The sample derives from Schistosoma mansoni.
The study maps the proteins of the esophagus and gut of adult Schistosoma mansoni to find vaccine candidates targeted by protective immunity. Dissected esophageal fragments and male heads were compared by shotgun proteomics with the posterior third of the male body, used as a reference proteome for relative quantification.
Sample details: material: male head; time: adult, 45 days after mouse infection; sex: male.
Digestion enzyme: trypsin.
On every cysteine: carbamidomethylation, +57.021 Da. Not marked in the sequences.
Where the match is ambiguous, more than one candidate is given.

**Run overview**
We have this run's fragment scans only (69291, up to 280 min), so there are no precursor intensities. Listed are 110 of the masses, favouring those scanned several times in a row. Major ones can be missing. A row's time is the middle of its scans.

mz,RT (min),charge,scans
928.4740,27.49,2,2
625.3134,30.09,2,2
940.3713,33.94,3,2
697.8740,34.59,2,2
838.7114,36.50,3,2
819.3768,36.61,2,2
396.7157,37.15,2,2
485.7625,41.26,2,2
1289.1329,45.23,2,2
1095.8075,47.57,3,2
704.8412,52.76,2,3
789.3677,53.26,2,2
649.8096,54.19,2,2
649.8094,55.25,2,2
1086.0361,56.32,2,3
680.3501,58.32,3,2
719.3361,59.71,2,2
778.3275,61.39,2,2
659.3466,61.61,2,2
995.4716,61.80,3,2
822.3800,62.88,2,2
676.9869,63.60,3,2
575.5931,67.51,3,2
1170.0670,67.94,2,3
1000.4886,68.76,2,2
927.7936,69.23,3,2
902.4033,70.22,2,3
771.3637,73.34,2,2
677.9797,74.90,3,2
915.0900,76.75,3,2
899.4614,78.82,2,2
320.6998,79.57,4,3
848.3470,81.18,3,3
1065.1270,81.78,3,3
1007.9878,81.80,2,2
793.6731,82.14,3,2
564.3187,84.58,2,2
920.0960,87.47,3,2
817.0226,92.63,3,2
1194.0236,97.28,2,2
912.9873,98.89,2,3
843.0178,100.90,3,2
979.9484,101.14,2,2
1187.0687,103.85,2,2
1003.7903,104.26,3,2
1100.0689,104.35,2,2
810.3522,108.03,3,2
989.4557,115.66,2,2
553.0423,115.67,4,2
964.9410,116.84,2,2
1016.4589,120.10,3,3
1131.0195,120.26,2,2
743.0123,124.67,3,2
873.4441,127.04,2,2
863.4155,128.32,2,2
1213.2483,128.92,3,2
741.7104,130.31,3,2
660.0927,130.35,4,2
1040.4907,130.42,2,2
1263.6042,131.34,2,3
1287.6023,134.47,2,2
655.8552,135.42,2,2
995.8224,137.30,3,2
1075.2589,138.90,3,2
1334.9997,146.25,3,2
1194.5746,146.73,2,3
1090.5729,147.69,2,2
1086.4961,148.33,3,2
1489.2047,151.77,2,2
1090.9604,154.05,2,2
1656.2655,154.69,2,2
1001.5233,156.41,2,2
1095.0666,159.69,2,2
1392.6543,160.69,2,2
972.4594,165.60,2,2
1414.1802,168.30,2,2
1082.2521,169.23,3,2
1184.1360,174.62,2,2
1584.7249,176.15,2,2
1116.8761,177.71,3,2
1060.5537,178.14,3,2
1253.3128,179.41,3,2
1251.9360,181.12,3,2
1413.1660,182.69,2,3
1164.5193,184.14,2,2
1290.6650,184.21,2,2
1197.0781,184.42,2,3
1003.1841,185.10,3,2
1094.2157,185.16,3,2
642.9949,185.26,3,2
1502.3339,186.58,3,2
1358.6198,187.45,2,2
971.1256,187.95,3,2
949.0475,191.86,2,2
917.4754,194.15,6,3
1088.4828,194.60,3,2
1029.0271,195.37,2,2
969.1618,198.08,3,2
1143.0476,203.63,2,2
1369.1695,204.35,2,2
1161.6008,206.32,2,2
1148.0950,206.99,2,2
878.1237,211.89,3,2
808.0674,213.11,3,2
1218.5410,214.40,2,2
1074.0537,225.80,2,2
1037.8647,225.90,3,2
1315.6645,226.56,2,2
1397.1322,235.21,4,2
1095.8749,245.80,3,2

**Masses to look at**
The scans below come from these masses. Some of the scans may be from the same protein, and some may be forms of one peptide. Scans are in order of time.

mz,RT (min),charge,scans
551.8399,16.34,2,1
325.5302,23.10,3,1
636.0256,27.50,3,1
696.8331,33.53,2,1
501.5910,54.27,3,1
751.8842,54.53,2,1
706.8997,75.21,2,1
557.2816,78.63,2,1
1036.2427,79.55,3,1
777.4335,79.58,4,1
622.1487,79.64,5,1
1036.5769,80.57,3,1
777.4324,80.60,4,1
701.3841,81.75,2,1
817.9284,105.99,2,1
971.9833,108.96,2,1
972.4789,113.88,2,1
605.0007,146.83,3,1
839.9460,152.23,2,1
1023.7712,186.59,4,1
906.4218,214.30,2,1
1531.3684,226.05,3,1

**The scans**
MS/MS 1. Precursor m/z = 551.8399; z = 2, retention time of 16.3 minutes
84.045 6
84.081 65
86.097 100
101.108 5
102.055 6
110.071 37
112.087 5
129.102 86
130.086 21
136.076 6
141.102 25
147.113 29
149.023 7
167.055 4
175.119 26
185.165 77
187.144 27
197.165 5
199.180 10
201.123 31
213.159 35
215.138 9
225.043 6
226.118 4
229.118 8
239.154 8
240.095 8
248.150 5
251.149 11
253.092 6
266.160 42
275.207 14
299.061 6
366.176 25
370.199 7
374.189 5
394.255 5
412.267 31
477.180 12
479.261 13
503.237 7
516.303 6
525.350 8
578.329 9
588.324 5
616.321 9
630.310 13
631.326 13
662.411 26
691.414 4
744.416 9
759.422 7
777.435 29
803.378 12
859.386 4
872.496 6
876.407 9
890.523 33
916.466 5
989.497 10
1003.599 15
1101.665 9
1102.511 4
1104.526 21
Call: VLIDHIHKK
ID confidence: 0.99
Close rivals: none found
From: Ribosomal protein L19 (A0A5K4FF17)
Fragment ions: 147.113 -> y1, 275.207 -> y2, 412.267 -> y3, 525.350 -> y4, 662.411 -> y5, 777.435 -> y6, 890.523 -> y7, 1003.599 -> y8, 213.159 -> b2, 578.329 -> b5, 691.414 -> b6, 129.102 -> y1-H2O, 130.086 -> y1-NH3, 394.255 -> y3-H2O, 759.422 -> y6-H2O, 185.165 -> a2, 201.123 -> internal ID-CO, 229.118 -> internal ID, 251.149 -> internal HI, 253.092 -> internal DH, 266.160 -> internal HK, 366.176 -> internal IDH, 479.261 -> internal LIDH, 503.237 -> internal DHIH, 516.303 -> internal HIHK, 84.081 -> immonium K-NH3, 86.097 -> immonium L/I, 101.108 -> immonium K, 110.071 -> immonium H

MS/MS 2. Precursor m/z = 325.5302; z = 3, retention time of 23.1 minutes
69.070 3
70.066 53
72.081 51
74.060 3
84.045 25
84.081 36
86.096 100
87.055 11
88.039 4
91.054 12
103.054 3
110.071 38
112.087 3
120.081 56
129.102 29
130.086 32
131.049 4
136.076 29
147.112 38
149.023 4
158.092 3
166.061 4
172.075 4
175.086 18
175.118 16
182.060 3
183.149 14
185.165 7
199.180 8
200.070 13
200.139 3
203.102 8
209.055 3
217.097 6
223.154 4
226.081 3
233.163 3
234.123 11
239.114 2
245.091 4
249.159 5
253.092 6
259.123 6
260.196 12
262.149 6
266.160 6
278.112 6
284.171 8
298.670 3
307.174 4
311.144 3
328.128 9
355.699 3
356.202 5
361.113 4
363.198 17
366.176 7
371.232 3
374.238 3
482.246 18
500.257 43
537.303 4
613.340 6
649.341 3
Relative to scan 1, the neutral mass is about 128.10 Da lighter. Shared peaks include that scan's y1. Shifted by that mass: scan 1's y3 to 284.171 (y2 here), y6 to 649.341 (y5 here).
Call: VLIDHIHK
ID confidence: 0.85
Close rivals: none found
From: Ribosomal protein L19 (A0A5K4FF17)
Fragment ions: 147.112 -> y1, 74.060 -> y1²⁺, 284.171 -> y2, 649.341 -> y5, 129.102 -> y1-H2O, 130.086 -> y1-NH3, 266.160 -> y2-H2O, 185.165 -> a2, 366.176 -> internal IDH, 72.081 -> immonium V, 84.081 -> immonium K-NH3, 86.096 -> immonium L/I, 88.039 -> immonium D, 110.071 -> immonium H

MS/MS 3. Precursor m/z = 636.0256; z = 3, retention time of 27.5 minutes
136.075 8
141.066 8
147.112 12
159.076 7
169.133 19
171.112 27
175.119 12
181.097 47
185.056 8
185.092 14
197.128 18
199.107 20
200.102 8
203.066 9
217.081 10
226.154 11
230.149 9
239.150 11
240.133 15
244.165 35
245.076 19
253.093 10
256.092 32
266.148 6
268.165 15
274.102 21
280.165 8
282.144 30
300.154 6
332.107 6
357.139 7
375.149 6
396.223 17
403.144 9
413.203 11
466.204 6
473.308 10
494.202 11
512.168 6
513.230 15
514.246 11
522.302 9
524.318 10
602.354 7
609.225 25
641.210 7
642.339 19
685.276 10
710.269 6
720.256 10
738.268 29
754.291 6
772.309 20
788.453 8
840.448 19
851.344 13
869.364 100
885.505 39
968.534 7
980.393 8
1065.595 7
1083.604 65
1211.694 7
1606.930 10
Call: PTTPVAQKPTPSVETKPK
ID confidence: 0.99
Close rivals: none found
From: Ribosomal protein L19 (A0A5K4FF17)
Fragment ions: 147.112 -> y1, 244.165 -> y2, 473.308 -> y4, 602.354 -> y5, 788.453 -> y7, 885.505 -> y8, 1083.604 -> y10, 1211.694 -> y11, 1606.930 -> y15, 199.107 -> b2, 300.154 -> b3, 226.154 -> y2-H2O, 968.534 -> y9-H2O, 1065.595 -> y10-H2O, 181.097 -> b2-H2O, 282.144 -> b3-H2O, 171.112 -> a2, 268.165 -> internal PVA, 396.223 -> internal PVAQ, 413.203 -> internal PSVE, 524.318 -> internal PVAQK

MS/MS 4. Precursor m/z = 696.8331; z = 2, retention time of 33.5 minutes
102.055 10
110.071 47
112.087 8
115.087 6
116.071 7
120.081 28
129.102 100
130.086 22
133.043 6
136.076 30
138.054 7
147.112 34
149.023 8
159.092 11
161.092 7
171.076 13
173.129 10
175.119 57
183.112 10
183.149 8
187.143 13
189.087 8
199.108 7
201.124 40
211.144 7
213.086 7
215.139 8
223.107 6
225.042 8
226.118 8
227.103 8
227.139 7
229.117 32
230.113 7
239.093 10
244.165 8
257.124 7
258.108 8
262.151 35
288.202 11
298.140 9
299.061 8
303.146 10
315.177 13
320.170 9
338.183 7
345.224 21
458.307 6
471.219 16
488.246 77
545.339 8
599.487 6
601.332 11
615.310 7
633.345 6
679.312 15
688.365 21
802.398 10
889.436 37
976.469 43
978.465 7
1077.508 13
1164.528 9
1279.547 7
Call: LDSTSSNSLPESR
ID confidence: 0.99
Close rivals: none found
From: Putative polypyrimidine tract binding protein (G4VRP8)
Fragment ions: 175.119 -> y1, 262.151 -> y2, 488.246 -> y4, 601.332 -> y5, 688.365 -> y6, 802.398 -> y7, 889.436 -> y8, 976.469 -> y9, 1077.508 -> y10, 1164.528 -> y11, 229.117 -> b2, 471.219 -> y4-NH3, 298.140 -> b3-H2O, 201.124 -> a2, 102.055 -> immonium E, 112.087 -> immonium R-NH3

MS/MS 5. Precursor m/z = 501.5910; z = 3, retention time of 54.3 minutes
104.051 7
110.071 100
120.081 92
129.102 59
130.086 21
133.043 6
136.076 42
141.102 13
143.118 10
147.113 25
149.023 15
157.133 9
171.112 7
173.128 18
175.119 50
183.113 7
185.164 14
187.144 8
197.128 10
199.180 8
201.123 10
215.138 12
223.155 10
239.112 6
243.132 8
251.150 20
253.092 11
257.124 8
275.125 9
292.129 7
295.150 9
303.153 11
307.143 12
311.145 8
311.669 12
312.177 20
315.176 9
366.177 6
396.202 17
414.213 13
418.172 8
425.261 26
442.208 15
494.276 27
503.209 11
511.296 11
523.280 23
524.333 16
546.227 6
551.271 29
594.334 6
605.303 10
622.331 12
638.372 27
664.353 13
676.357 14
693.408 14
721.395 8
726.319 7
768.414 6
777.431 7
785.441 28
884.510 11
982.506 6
Call: HLYHLLYQQCK
ID confidence: 0.99
Close rivals: none found
From: Ribosomal protein L19 (A0A5K4FF17)
Fragment ions: 147.113 -> y1, 307.143 -> y2, 726.319 -> y5, 251.150 -> b2, 414.213 -> b3, 551.271 -> b4, 664.353 -> b5, 777.431 -> b6, 129.102 -> y1-H2O, 130.086 -> y1-NH3, 418.172 -> y3-NH3, 546.227 -> y4-NH3, 396.202 -> b3-H2O, 223.155 -> a2, 523.280 -> a4, 110.071 -> immonium H, 133.043 -> immonium C(cam), 136.076 -> immonium Y

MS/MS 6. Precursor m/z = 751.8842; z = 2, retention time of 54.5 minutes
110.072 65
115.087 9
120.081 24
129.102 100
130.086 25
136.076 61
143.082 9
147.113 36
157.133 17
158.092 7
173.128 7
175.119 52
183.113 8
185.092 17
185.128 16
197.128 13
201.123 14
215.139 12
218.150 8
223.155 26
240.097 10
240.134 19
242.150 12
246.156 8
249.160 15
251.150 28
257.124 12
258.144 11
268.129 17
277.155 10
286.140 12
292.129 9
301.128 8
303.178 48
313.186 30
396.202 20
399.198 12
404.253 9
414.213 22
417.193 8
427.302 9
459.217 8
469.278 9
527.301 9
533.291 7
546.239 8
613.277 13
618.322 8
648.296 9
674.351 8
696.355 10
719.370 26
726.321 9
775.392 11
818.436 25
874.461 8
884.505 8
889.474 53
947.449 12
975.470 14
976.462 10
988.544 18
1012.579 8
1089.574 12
Same neutral mass as scan 5, in a different charge state and at about the same time. The peaks in common include that scan's b2, b3, y1 and y5.
Call: HLYHLLYQQCK
ID confidence: 0.85
Close rivals: none found
From: Ribosomal protein L19 (A0A5K4FF17)
Fragment ions: 147.113 -> y1, 726.321 -> y5, 251.150 -> b2, 414.213 -> b3, 129.102 -> y1-H2O, 130.086 -> y1-NH3, 417.193 -> y3-H2O, 546.239 -> y4-NH3, 396.202 -> b3-H2O, 223.155 -> a2, 527.301 -> internal LYHL, 110.072 -> immonium H, 136.076 -> immonium Y
Further peaks fit a co-eluting peptide: IAQIKEEMEASNSEYEKEK, 3+, precursor 752.70. Ions: 185.128 -> b2, 313.186 -> b3, 404.253 -> y3, 533.291 -> y4, 696.355 -> y5

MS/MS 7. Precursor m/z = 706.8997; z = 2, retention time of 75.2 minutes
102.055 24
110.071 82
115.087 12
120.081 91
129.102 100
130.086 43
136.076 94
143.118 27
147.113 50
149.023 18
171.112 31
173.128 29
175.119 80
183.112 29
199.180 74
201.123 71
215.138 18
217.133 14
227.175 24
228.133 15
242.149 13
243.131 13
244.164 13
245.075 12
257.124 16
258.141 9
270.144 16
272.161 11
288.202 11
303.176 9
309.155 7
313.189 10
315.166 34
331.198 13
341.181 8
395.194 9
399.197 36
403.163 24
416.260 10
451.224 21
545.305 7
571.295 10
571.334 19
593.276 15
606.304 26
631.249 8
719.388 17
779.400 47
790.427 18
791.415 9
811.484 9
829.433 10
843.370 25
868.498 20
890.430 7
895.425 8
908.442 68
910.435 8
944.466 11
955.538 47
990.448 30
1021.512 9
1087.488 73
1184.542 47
Call: VASSISGPQANLLR
ID confidence: 0.90
Close rivals: none found
From: Putative polypyrimidine tract binding protein (G4VRP8)
Fragment ions: 175.119 -> y1, 288.202 -> y2, 811.484 -> y7, 868.498 -> y8, 955.538 -> y9, 171.112 -> b2, 258.141 -> b3, 143.118 -> a2

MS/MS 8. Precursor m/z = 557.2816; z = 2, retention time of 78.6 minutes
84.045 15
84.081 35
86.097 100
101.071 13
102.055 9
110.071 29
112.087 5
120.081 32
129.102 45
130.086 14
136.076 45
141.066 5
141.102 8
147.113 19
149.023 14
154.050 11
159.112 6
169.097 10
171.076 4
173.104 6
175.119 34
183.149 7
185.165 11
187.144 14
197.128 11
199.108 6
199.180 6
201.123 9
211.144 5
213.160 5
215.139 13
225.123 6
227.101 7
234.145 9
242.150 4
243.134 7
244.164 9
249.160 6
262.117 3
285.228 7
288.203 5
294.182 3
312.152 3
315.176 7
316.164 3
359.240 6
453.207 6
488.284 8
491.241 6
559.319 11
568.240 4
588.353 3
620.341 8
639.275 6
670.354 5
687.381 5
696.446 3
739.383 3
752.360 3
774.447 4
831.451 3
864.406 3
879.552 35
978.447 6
Call: [Gln->pyro-Glu]-QLSDQAEALR
ID confidence: 0.99
Close rivals: none found
From: Ribosomal protein L19 (A0A5K4FF17)
Fragment ions: 175.119 -> y1, 288.203 -> y2, 359.240 -> y3, 488.284 -> y4, 559.319 -> y5, 687.381 -> y6, 225.123 -> b2, 312.152 -> b3, 670.354 -> y6-NH3, 84.045 -> a1, 197.128 -> a2, 86.097 -> immonium L/I, 101.071 -> immonium Q, 102.055 -> immonium E, 112.087 -> immonium R-NH3

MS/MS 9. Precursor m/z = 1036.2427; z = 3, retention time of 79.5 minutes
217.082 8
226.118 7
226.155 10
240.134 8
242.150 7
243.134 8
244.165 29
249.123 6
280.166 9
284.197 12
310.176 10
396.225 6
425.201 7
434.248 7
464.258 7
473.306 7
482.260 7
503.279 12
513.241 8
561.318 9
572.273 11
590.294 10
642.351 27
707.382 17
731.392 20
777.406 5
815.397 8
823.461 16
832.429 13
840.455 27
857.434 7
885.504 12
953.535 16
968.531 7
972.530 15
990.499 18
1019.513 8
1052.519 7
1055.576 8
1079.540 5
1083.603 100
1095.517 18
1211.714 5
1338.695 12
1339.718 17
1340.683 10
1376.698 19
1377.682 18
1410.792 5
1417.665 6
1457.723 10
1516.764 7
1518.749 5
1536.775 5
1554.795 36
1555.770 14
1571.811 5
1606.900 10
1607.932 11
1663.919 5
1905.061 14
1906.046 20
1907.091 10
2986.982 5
Compared with scan 3, the neutral mass is about 1200.65 Da heavier. Recurring here: that scan's y2, y4, y8, y10, y11 and y15.
Call: AVIESFNAAVAKPTTPVAQKPTPSVETKPK
ID confidence: 0.90
Close rivals: none found
From: Ribosomal protein L19 (A0A5K4FF17)
Fragment ions: 244.165 -> y2, 473.306 -> y4, 885.504 -> y8, 1083.603 -> y10, 1211.714 -> y11, 1410.792 -> y13, 1606.900 -> y15, 1906.046 -> y18, 953.535 -> y18²⁺, 284.197 -> b3, 832.429 -> b8, 226.155 -> y2-H2O, 434.248 -> y8-H2O²⁺, 968.531 -> y9-H2O, 482.260 -> b5-H2O, 815.397 -> b8-NH3, 840.455 -> b17-NH3²⁺, 242.150 -> internal AAV, 396.225 -> internal PVAQ
Further peaks fit a co-eluting peptide: VGGIHSNTSNQPVTYPPGYTIASGHAPGTTK, 3+, precursor 1037.18. Ions: 464.258 -> b5, 503.279 -> y5, 1095.517 -> b11, 1554.795 -> y16

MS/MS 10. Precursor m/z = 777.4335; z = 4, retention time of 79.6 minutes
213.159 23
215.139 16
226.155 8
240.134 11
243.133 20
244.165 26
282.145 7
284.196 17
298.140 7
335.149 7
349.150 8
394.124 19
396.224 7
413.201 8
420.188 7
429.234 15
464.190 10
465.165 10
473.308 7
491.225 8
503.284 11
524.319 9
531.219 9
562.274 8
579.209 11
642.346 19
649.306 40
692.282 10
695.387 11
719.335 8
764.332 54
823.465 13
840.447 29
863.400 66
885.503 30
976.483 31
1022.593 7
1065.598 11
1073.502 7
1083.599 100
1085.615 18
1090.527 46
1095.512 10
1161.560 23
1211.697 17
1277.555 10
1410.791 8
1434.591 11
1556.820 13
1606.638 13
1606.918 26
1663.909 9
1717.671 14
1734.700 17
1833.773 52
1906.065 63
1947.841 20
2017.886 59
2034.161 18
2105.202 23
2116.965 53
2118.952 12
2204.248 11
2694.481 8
Same neutral mass as scan 9, at another charge and at about the same time. Shared peaks include that scan's y2, y4, y8, y10, y11, y13, y15 and y18.
Call: AVIESFNAAVAKPTTPVAQKPTPSVETKPK
ID confidence: 0.90
Close rivals: none found
From: Ribosomal protein L19 (A0A5K4FF17)
Fragment ions: 244.165 -> y2, 473.308 -> y4, 885.503 -> y8, 1083.599 -> y10, 1211.697 -> y11, 1410.791 -> y13, 1606.918 -> y15, 1906.065 -> y18, 2034.161 -> y19, 2105.202 -> y20, 2204.248 -> y21, 2694.481 -> y26, 284.196 -> b3, 226.155 -> y2-H2O, 1065.598 -> y10-H2O, 840.447 -> b17-NH3²⁺, 349.150 -> internal SFN, 396.224 -> internal PVAQ, 413.201 -> internal PSVE, 420.188 -> internal SFNA, 429.234 -> internal VIES, 524.319 -> internal PVAQK, 642.346 -> internal PSVETK

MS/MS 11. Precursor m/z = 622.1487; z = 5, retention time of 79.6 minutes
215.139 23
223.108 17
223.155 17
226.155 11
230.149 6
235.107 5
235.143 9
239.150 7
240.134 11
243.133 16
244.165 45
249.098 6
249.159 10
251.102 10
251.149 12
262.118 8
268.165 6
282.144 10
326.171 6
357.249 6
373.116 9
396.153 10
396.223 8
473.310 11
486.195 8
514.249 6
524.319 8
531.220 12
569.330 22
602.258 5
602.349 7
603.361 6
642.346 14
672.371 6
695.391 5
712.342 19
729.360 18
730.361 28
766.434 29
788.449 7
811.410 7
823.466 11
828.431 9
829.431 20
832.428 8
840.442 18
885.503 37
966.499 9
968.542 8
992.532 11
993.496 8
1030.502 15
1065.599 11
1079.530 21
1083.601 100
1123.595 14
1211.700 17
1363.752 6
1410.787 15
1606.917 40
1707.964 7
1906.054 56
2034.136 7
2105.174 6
The same neutral mass as scan 9, in a different charge state and at about the same time. The peaks in common include that scan's y2, y4, y8, y10, y11, y13, y15 and y18.
Call: AVIESFNAAVAKPTTPVAQKPTPSVETKPK
ID confidence: 0.90
Close rivals: none found
From: Ribosomal protein L19 (A0A5K4FF17)
Fragment ions: 244.165 -> y2, 473.310 -> y4, 602.349 -> y5, 788.449 -> y7, 885.503 -> y8, 1083.601 -> y10, 1211.700 -> y11, 1410.787 -> y13, 1606.917 -> y15, 1707.964 -> y16, 1906.054 -> y18, 2034.136 -> y19, 2105.174 -> y20, 832.428 -> b8, 226.155 -> y2-H2O, 968.542 -> y9-H2O, 1065.599 -> y10-H2O, 840.442 -> b17-NH3²⁺, 215.139 -> internal IE-CO, 230.149 -> internal TK, 235.107 -> internal SF, 243.133 -> internal IE, 262.118 -> internal FN, 268.165 -> internal PVA, 396.223 -> internal PVAQ, 514.249 -> internal PSVET, 524.319 -> internal PVAQK, 642.346 -> internal PSVETK
Further peaks fit a co-eluting peptide: YSYVCPDLPK, 2+, precursor 621.30. Ions: 251.102 -> b2, 357.249 -> y3, 569.330 -> y5, 729.360 -> y6, 828.431 -> y7

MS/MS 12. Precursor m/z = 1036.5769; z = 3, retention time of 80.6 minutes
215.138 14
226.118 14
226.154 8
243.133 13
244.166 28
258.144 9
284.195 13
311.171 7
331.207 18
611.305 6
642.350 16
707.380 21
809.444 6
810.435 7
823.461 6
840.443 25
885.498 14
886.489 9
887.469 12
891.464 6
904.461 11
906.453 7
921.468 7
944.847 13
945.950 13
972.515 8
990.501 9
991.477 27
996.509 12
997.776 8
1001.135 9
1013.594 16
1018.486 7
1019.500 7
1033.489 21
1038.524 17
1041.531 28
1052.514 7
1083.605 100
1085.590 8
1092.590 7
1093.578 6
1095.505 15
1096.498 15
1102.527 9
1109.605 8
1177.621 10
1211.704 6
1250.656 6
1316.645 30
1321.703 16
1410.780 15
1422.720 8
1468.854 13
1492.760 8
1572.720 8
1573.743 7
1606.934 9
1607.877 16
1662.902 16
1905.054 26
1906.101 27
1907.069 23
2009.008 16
Call: AVIESFNAAVAKPTTPVAQKPTPSVETKPK via the M+1 peak
ID confidence: 0.80
Close rivals: AVIESFN[Deamidated]AAVAKPTTPVAQKPTPSVETKPK (prob. 0.05)
From: Ribosomal protein L19 (A0A5K4FF17)
Fragment ions (top candidate): 244.166 -> y2, 885.498 -> y8, 1083.605 -> y10, 1211.704 -> y11, 1410.780 -> y13, 1606.934 -> y15, 1906.101 -> y18, 284.195 -> b3, 226.154 -> y2-H2O, 840.443 -> b17-NH3²⁺, 611.305 -> internal PTPSVE, 642.350 -> internal PSVETK

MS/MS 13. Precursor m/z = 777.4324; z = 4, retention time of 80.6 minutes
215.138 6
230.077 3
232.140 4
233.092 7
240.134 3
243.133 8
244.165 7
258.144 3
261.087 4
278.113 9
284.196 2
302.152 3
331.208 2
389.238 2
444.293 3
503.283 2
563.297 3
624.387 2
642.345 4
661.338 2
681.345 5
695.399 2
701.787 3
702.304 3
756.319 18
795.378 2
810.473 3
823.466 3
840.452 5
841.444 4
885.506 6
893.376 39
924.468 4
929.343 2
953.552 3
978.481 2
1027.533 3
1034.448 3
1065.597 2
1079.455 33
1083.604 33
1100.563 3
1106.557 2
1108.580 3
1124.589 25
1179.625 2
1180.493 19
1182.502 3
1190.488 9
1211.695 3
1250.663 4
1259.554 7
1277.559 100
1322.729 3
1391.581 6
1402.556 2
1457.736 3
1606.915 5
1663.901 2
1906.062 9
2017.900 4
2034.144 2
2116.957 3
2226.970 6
Same precursor as scan 10. Recurring here: that scan's b3, y2, y8, y10, y11, y15, y18 and y19.
Call: AVIESFNAAVAKPTTPVAQKPTPSVETKPK
ID confidence: 0.90
Close rivals: none found
From: Ribosomal protein L19 (A0A5K4FF17)
Fragment ions: 244.165 -> y2, 885.506 -> y8, 1083.604 -> y10, 1211.695 -> y11, 1606.915 -> y15, 1906.062 -> y18, 2034.144 -> y19, 284.196 -> b3, 1065.597 -> y10-H2O, 1322.729 -> y12-NH3, 840.452 -> b17-NH3²⁺

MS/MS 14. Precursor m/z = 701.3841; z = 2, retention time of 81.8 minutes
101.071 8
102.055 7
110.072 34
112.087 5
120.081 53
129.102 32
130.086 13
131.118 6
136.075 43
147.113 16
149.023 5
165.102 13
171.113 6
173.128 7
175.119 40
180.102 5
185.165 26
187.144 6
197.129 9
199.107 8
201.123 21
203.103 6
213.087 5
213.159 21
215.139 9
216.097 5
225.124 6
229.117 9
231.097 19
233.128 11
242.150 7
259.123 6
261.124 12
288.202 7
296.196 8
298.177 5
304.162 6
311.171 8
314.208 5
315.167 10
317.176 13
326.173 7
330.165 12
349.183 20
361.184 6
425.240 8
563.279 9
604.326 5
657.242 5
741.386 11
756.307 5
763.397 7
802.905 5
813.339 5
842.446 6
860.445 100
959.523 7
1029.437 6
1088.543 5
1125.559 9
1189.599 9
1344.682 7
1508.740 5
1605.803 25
Call: VLTEVPTVVDSSR
ID confidence: 0.99
Close rivals: none found
From: Putative polypyrimidine tract binding protein (G4VRP8)
Fragment ions: 175.119 -> y1, 349.183 -> y3, 563.279 -> y5, 763.397 -> y7, 860.445 -> y8, 959.523 -> y9, 1088.543 -> y10, 1189.599 -> y11, 213.159 -> b2, 314.208 -> b3, 842.446 -> y8-H2O, 296.196 -> b3-H2O, 425.240 -> b4-H2O, 185.165 -> a2, 298.177 -> internal VPT, 326.173 -> internal EVP, 330.165 -> internal TEV, 102.055 -> immonium E, 112.087 -> immonium R-NH3

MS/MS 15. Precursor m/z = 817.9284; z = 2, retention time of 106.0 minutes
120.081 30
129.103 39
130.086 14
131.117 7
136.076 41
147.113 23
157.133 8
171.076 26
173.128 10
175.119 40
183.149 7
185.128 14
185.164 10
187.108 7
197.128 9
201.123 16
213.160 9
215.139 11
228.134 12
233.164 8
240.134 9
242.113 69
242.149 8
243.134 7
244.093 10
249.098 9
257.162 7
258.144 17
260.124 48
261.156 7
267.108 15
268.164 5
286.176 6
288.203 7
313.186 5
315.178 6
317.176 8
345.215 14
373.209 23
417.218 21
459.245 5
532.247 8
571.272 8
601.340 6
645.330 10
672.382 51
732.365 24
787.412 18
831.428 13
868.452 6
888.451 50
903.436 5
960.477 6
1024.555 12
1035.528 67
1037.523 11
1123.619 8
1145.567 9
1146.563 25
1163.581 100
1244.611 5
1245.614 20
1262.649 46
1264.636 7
Call: STALVQFTDANQALR
ID confidence: 0.99
Close rivals: none found
From: Putative polypyrimidine tract binding protein (G4VRP8)
Fragment ions: 175.119 -> y1, 288.203 -> y2, 601.340 -> y5, 672.382 -> y6, 787.412 -> y7, 888.451 -> y8, 1035.528 -> y9, 1163.581 -> y10, 1262.649 -> y11, 260.124 -> b3, 373.209 -> b4, 1145.567 -> y10-H2O, 1146.563 -> y10-NH3, 1245.614 -> y11-NH3, 171.076 -> b2-H2O, 242.113 -> b3-H2O, 831.428 -> b8-NH3, 345.215 -> a4, 157.133 -> internal AL-CO, 185.128 -> internal AL, 185.164 -> internal LV-CO, 213.160 -> internal LV, 228.134 -> internal VQ, 268.164 -> internal TAL-H2O, 286.176 -> internal TAL, 313.186 -> internal QAL, 120.081 -> immonium F

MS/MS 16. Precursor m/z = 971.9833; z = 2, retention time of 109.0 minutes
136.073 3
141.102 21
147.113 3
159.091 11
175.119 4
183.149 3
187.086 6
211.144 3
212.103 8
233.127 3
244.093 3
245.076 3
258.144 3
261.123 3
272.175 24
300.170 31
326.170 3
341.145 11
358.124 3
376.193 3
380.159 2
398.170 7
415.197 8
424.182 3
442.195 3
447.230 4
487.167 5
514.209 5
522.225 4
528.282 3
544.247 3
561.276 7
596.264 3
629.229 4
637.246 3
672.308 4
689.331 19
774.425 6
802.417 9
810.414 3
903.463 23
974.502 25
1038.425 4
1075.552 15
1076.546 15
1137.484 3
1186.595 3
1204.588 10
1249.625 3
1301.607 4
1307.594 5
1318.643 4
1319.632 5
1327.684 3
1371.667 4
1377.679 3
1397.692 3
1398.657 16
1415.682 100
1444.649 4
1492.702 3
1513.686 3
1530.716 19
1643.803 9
Call: IWLDPNETATIQNANSR
ID confidence: 0.99
Close rivals: none found
From: Ribosomal protein L19 (A0A5K4FF17)
Fragment ions: 175.119 -> y1, 376.193 -> y3, 447.230 -> y4, 561.276 -> y5, 689.331 -> y6, 802.417 -> y7, 903.463 -> y8, 974.502 -> y9, 1075.552 -> y10, 1204.588 -> y11, 1318.643 -> y12, 1415.682 -> y13, 1530.716 -> y14, 1643.803 -> y15, 300.170 -> b2, 528.282 -> b4, 544.247 -> y5-NH3, 672.308 -> y6-NH3, 1301.607 -> y12-NH3, 1398.657 -> y13-NH3, 1513.686 -> y14-NH3, 272.175 -> a2, 212.103 -> internal PN, 244.093 -> internal NE, 326.170 -> internal LDP, 341.145 -> internal PNE, 415.197 -> internal WLD, 442.195 -> internal PNET, 159.091 -> immonium W

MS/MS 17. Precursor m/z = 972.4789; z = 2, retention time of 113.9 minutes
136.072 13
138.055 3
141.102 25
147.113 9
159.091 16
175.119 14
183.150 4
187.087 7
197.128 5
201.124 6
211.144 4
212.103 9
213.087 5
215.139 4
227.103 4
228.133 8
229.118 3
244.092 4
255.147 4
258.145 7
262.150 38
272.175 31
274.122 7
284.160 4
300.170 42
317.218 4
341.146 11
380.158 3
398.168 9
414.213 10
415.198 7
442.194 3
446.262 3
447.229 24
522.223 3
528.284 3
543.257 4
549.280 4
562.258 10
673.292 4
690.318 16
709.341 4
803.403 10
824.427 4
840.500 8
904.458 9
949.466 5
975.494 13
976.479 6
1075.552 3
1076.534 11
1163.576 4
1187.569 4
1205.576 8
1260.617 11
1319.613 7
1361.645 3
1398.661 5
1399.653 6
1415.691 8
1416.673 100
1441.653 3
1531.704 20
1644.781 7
Relative to scan 16, the neutral mass is about 0.99 Da heavier. Shared peaks include scan 16's b2, b4, y1 and y4. Moved by the same mass: scan 16's y5 to 562.258, y6 to 690.318, y7 to 803.403, y8 to 904.458, y9 to 975.494.
Call: IWLDPNETATIQN[Deamidated]ANSR
ID confidence: 0.55
Close rivals: IWLDPNETATIQNAN[Deamidated]SR (prob. 0.40)
From: Ribosomal protein L19 (A0A5K4FF17)
Fragment ions (top candidate): 175.119 -> y1, 262.150 -> y2, 447.229 -> y4, 562.258 -> y5, 690.318 -> y6, 803.403 -> y7, 904.458 -> y8, 975.494 -> y9, 1076.534 -> y10, 1205.576 -> y11, 1319.613 -> y12, 1416.673 -> y13, 1531.704 -> y14, 1644.781 -> y15, 300.170 -> b2, 528.284 -> b4, 673.292 -> y6-NH3, 1187.569 -> y11-H2O, 1398.661 -> y13-H2O, 1399.653 -> y13-NH3, 272.175 -> a2, 197.128 -> internal TI-H2O, 201.124 -> internal LD-CO, 212.103 -> internal PN, 213.087 -> internal DP, 215.139 -> internal TI, 229.118 -> internal LD, 244.092 -> internal NE, 341.146 -> internal PNE, 415.198 -> internal WLD, 442.194 -> internal PNET, 159.091 -> immonium W

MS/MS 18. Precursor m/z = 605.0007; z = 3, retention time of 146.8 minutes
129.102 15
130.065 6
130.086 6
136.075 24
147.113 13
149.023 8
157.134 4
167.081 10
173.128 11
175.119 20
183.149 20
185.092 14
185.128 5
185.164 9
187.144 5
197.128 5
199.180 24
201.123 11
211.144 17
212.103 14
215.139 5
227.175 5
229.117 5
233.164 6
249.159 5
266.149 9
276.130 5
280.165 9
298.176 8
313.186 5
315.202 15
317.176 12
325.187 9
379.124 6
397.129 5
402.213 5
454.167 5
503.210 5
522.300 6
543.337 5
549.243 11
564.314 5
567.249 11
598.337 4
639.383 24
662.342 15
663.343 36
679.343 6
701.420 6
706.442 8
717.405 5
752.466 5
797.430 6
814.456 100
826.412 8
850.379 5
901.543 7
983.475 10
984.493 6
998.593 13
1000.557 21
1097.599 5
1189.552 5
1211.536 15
Call: NHDSLPWPLIPNLPAK via the M+1 peak
ID confidence: 0.90
Close rivals: none found
From: Putative polypyrimidine tract binding protein (G4VRP8)
Fragment ions: 147.113 -> y1, 315.202 -> y3, 639.383 -> y6, 752.466 -> y7, 454.167 -> b4, 567.249 -> b5, 850.379 -> b7, 129.102 -> y1-H2O, 130.086 -> y1-NH3, 201.123 -> y2-NH3, 298.176 -> y3-NH3, 549.243 -> b5-H2O

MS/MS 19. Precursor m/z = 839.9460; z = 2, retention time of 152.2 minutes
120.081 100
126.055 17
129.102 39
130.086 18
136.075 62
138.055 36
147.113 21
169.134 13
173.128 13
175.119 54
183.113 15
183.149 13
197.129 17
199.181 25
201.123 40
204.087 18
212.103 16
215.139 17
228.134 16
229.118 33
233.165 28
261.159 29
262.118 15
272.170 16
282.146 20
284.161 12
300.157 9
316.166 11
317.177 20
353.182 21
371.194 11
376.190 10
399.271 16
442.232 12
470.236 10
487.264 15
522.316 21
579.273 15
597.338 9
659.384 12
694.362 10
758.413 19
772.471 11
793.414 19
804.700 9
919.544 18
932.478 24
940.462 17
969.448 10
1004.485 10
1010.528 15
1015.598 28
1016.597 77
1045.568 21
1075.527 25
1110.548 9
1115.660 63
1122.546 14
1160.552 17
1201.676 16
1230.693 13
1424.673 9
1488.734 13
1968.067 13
Call: LSTM[Oxidation]DPVFLSVLANR
ID confidence: 0.99
Close rivals: none found
From: Putative polypyrimidine tract binding protein (G4VRP8)
Fragment ions: 175.119 -> y1, 659.384 -> y6, 772.471 -> y7, 919.544 -> y8, 1115.660 -> y10, 1230.693 -> y11, 201.123 -> b2, 183.113 -> b2-H2O, 284.161 -> b3-H2O, 173.128 -> a2, 120.081 -> immonium F

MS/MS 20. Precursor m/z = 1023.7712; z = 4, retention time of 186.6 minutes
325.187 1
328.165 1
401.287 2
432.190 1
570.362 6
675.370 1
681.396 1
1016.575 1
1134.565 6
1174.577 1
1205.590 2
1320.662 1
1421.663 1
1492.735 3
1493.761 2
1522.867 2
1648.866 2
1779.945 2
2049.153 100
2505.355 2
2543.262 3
Call: no peptide assigned

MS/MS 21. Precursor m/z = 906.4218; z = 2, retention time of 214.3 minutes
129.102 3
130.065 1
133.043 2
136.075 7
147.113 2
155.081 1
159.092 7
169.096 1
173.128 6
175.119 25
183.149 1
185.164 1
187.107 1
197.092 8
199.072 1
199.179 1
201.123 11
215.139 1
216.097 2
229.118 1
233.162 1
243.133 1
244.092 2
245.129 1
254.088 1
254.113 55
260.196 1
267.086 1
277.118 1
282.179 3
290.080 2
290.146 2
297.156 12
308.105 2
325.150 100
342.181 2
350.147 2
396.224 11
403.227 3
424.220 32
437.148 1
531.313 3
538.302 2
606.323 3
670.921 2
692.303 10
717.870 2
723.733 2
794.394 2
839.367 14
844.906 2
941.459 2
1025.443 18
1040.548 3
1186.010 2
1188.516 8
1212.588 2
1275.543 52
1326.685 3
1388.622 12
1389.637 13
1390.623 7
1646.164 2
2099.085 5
Call: not identified

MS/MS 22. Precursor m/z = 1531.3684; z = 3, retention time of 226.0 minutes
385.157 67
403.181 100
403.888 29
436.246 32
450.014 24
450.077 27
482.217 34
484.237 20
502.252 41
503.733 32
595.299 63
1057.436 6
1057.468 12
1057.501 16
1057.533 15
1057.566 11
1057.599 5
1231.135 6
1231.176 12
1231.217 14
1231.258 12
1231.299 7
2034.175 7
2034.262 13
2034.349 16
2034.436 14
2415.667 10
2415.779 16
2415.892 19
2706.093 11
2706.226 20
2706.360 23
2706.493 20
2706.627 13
Call: none found

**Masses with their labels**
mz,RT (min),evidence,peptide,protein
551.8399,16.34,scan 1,VLIDHIHKK,Ribosomal protein L19 (A0A5K4FF17)
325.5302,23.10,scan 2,VLIDHIHK,Ribosomal protein L19 (A0A5K4FF17)
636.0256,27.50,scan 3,PTTPVAQKPTPSVETKPK,Ribosomal protein L19 (A0A5K4FF17)
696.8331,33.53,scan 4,LDSTSSNSLPESR,Putative polypyrimidine tract binding protein (G4VRP8)
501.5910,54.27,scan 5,HLYHLLYQQCK,Ribosomal protein L19 (A0A5K4FF17)
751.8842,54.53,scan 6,HLYHLLYQQCK,Ribosomal protein L19 (A0A5K4FF17)
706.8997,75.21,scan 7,VASSISGPQANLLR,Putative polypyrimidine tract binding protein (G4VRP8)
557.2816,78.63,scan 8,[Gln->pyro-Glu]-QLSDQAEALR,Ribosomal protein L19 (A0A5K4FF17)
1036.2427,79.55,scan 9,AVIESFNAAVAKPTTPVAQKPTPSVETKPK,Ribosomal protein L19 (A0A5K4FF17)
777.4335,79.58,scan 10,AVIESFNAAVAKPTTPVAQKPTPSVETKPK,Ribosomal protein L19 (A0A5K4FF17)
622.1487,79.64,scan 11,AVIESFNAAVAKPTTPVAQKPTPSVETKPK,Ribosomal protein L19 (A0A5K4FF17)
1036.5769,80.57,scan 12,AVIESFNAAVAKPTTPVAQKPTPSVETKPK via the M+1 peak (uncertain),Ribosomal protein L19 (A0A5K4FF17)
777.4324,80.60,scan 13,AVIESFNAAVAKPTTPVAQKPTPSVETKPK,Ribosomal protein L19 (A0A5K4FF17)
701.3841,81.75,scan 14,VLTEVPTVVDSSR,Putative polypyrimidine tract binding protein (G4VRP8)
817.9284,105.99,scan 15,STALVQFTDANQALR,Putative polypyrimidine tract binding protein (G4VRP8)
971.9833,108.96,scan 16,IWLDPNETATIQNANSR,Ribosomal protein L19 (A0A5K4FF17)
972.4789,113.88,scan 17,IWLDPNETATIQN[Deamidated]ANSR (site uncertain),Ribosomal protein L19 (A0A5K4FF17)
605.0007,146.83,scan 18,NHDSLPWPLIPNLPAK via the M+1 peak,Putative polypyrimidine tract binding protein (G4VRP8)
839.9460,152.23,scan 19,LSTM[Oxidation]DPVFLSVLANR,Putative polypyrimidine tract binding protein (G4VRP8)
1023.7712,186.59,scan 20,unlabelled,-
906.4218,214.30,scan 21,unlabelled,-
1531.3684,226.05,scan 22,unlabelled,-

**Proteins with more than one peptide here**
- Scans 1, 2, 3, 5, 6, 8, 9, 10, 11, 12, 13, 16 and 17: 7 peptides of Ribosomal protein L19 (A0A5K4FF17). These scans cover residues 23-39, 119-129, 138-146, 155-164 and 184-213 of its 289 residues.
- Scans 4, 7, 14, 15, 18 and 19: 6 peptides of Putative polypyrimidine tract binding protein (G4VRP8). These scans cover residues 11-23, 31-43, 299-313, 321-334, 352-367 and 419-433 of its 584 residues.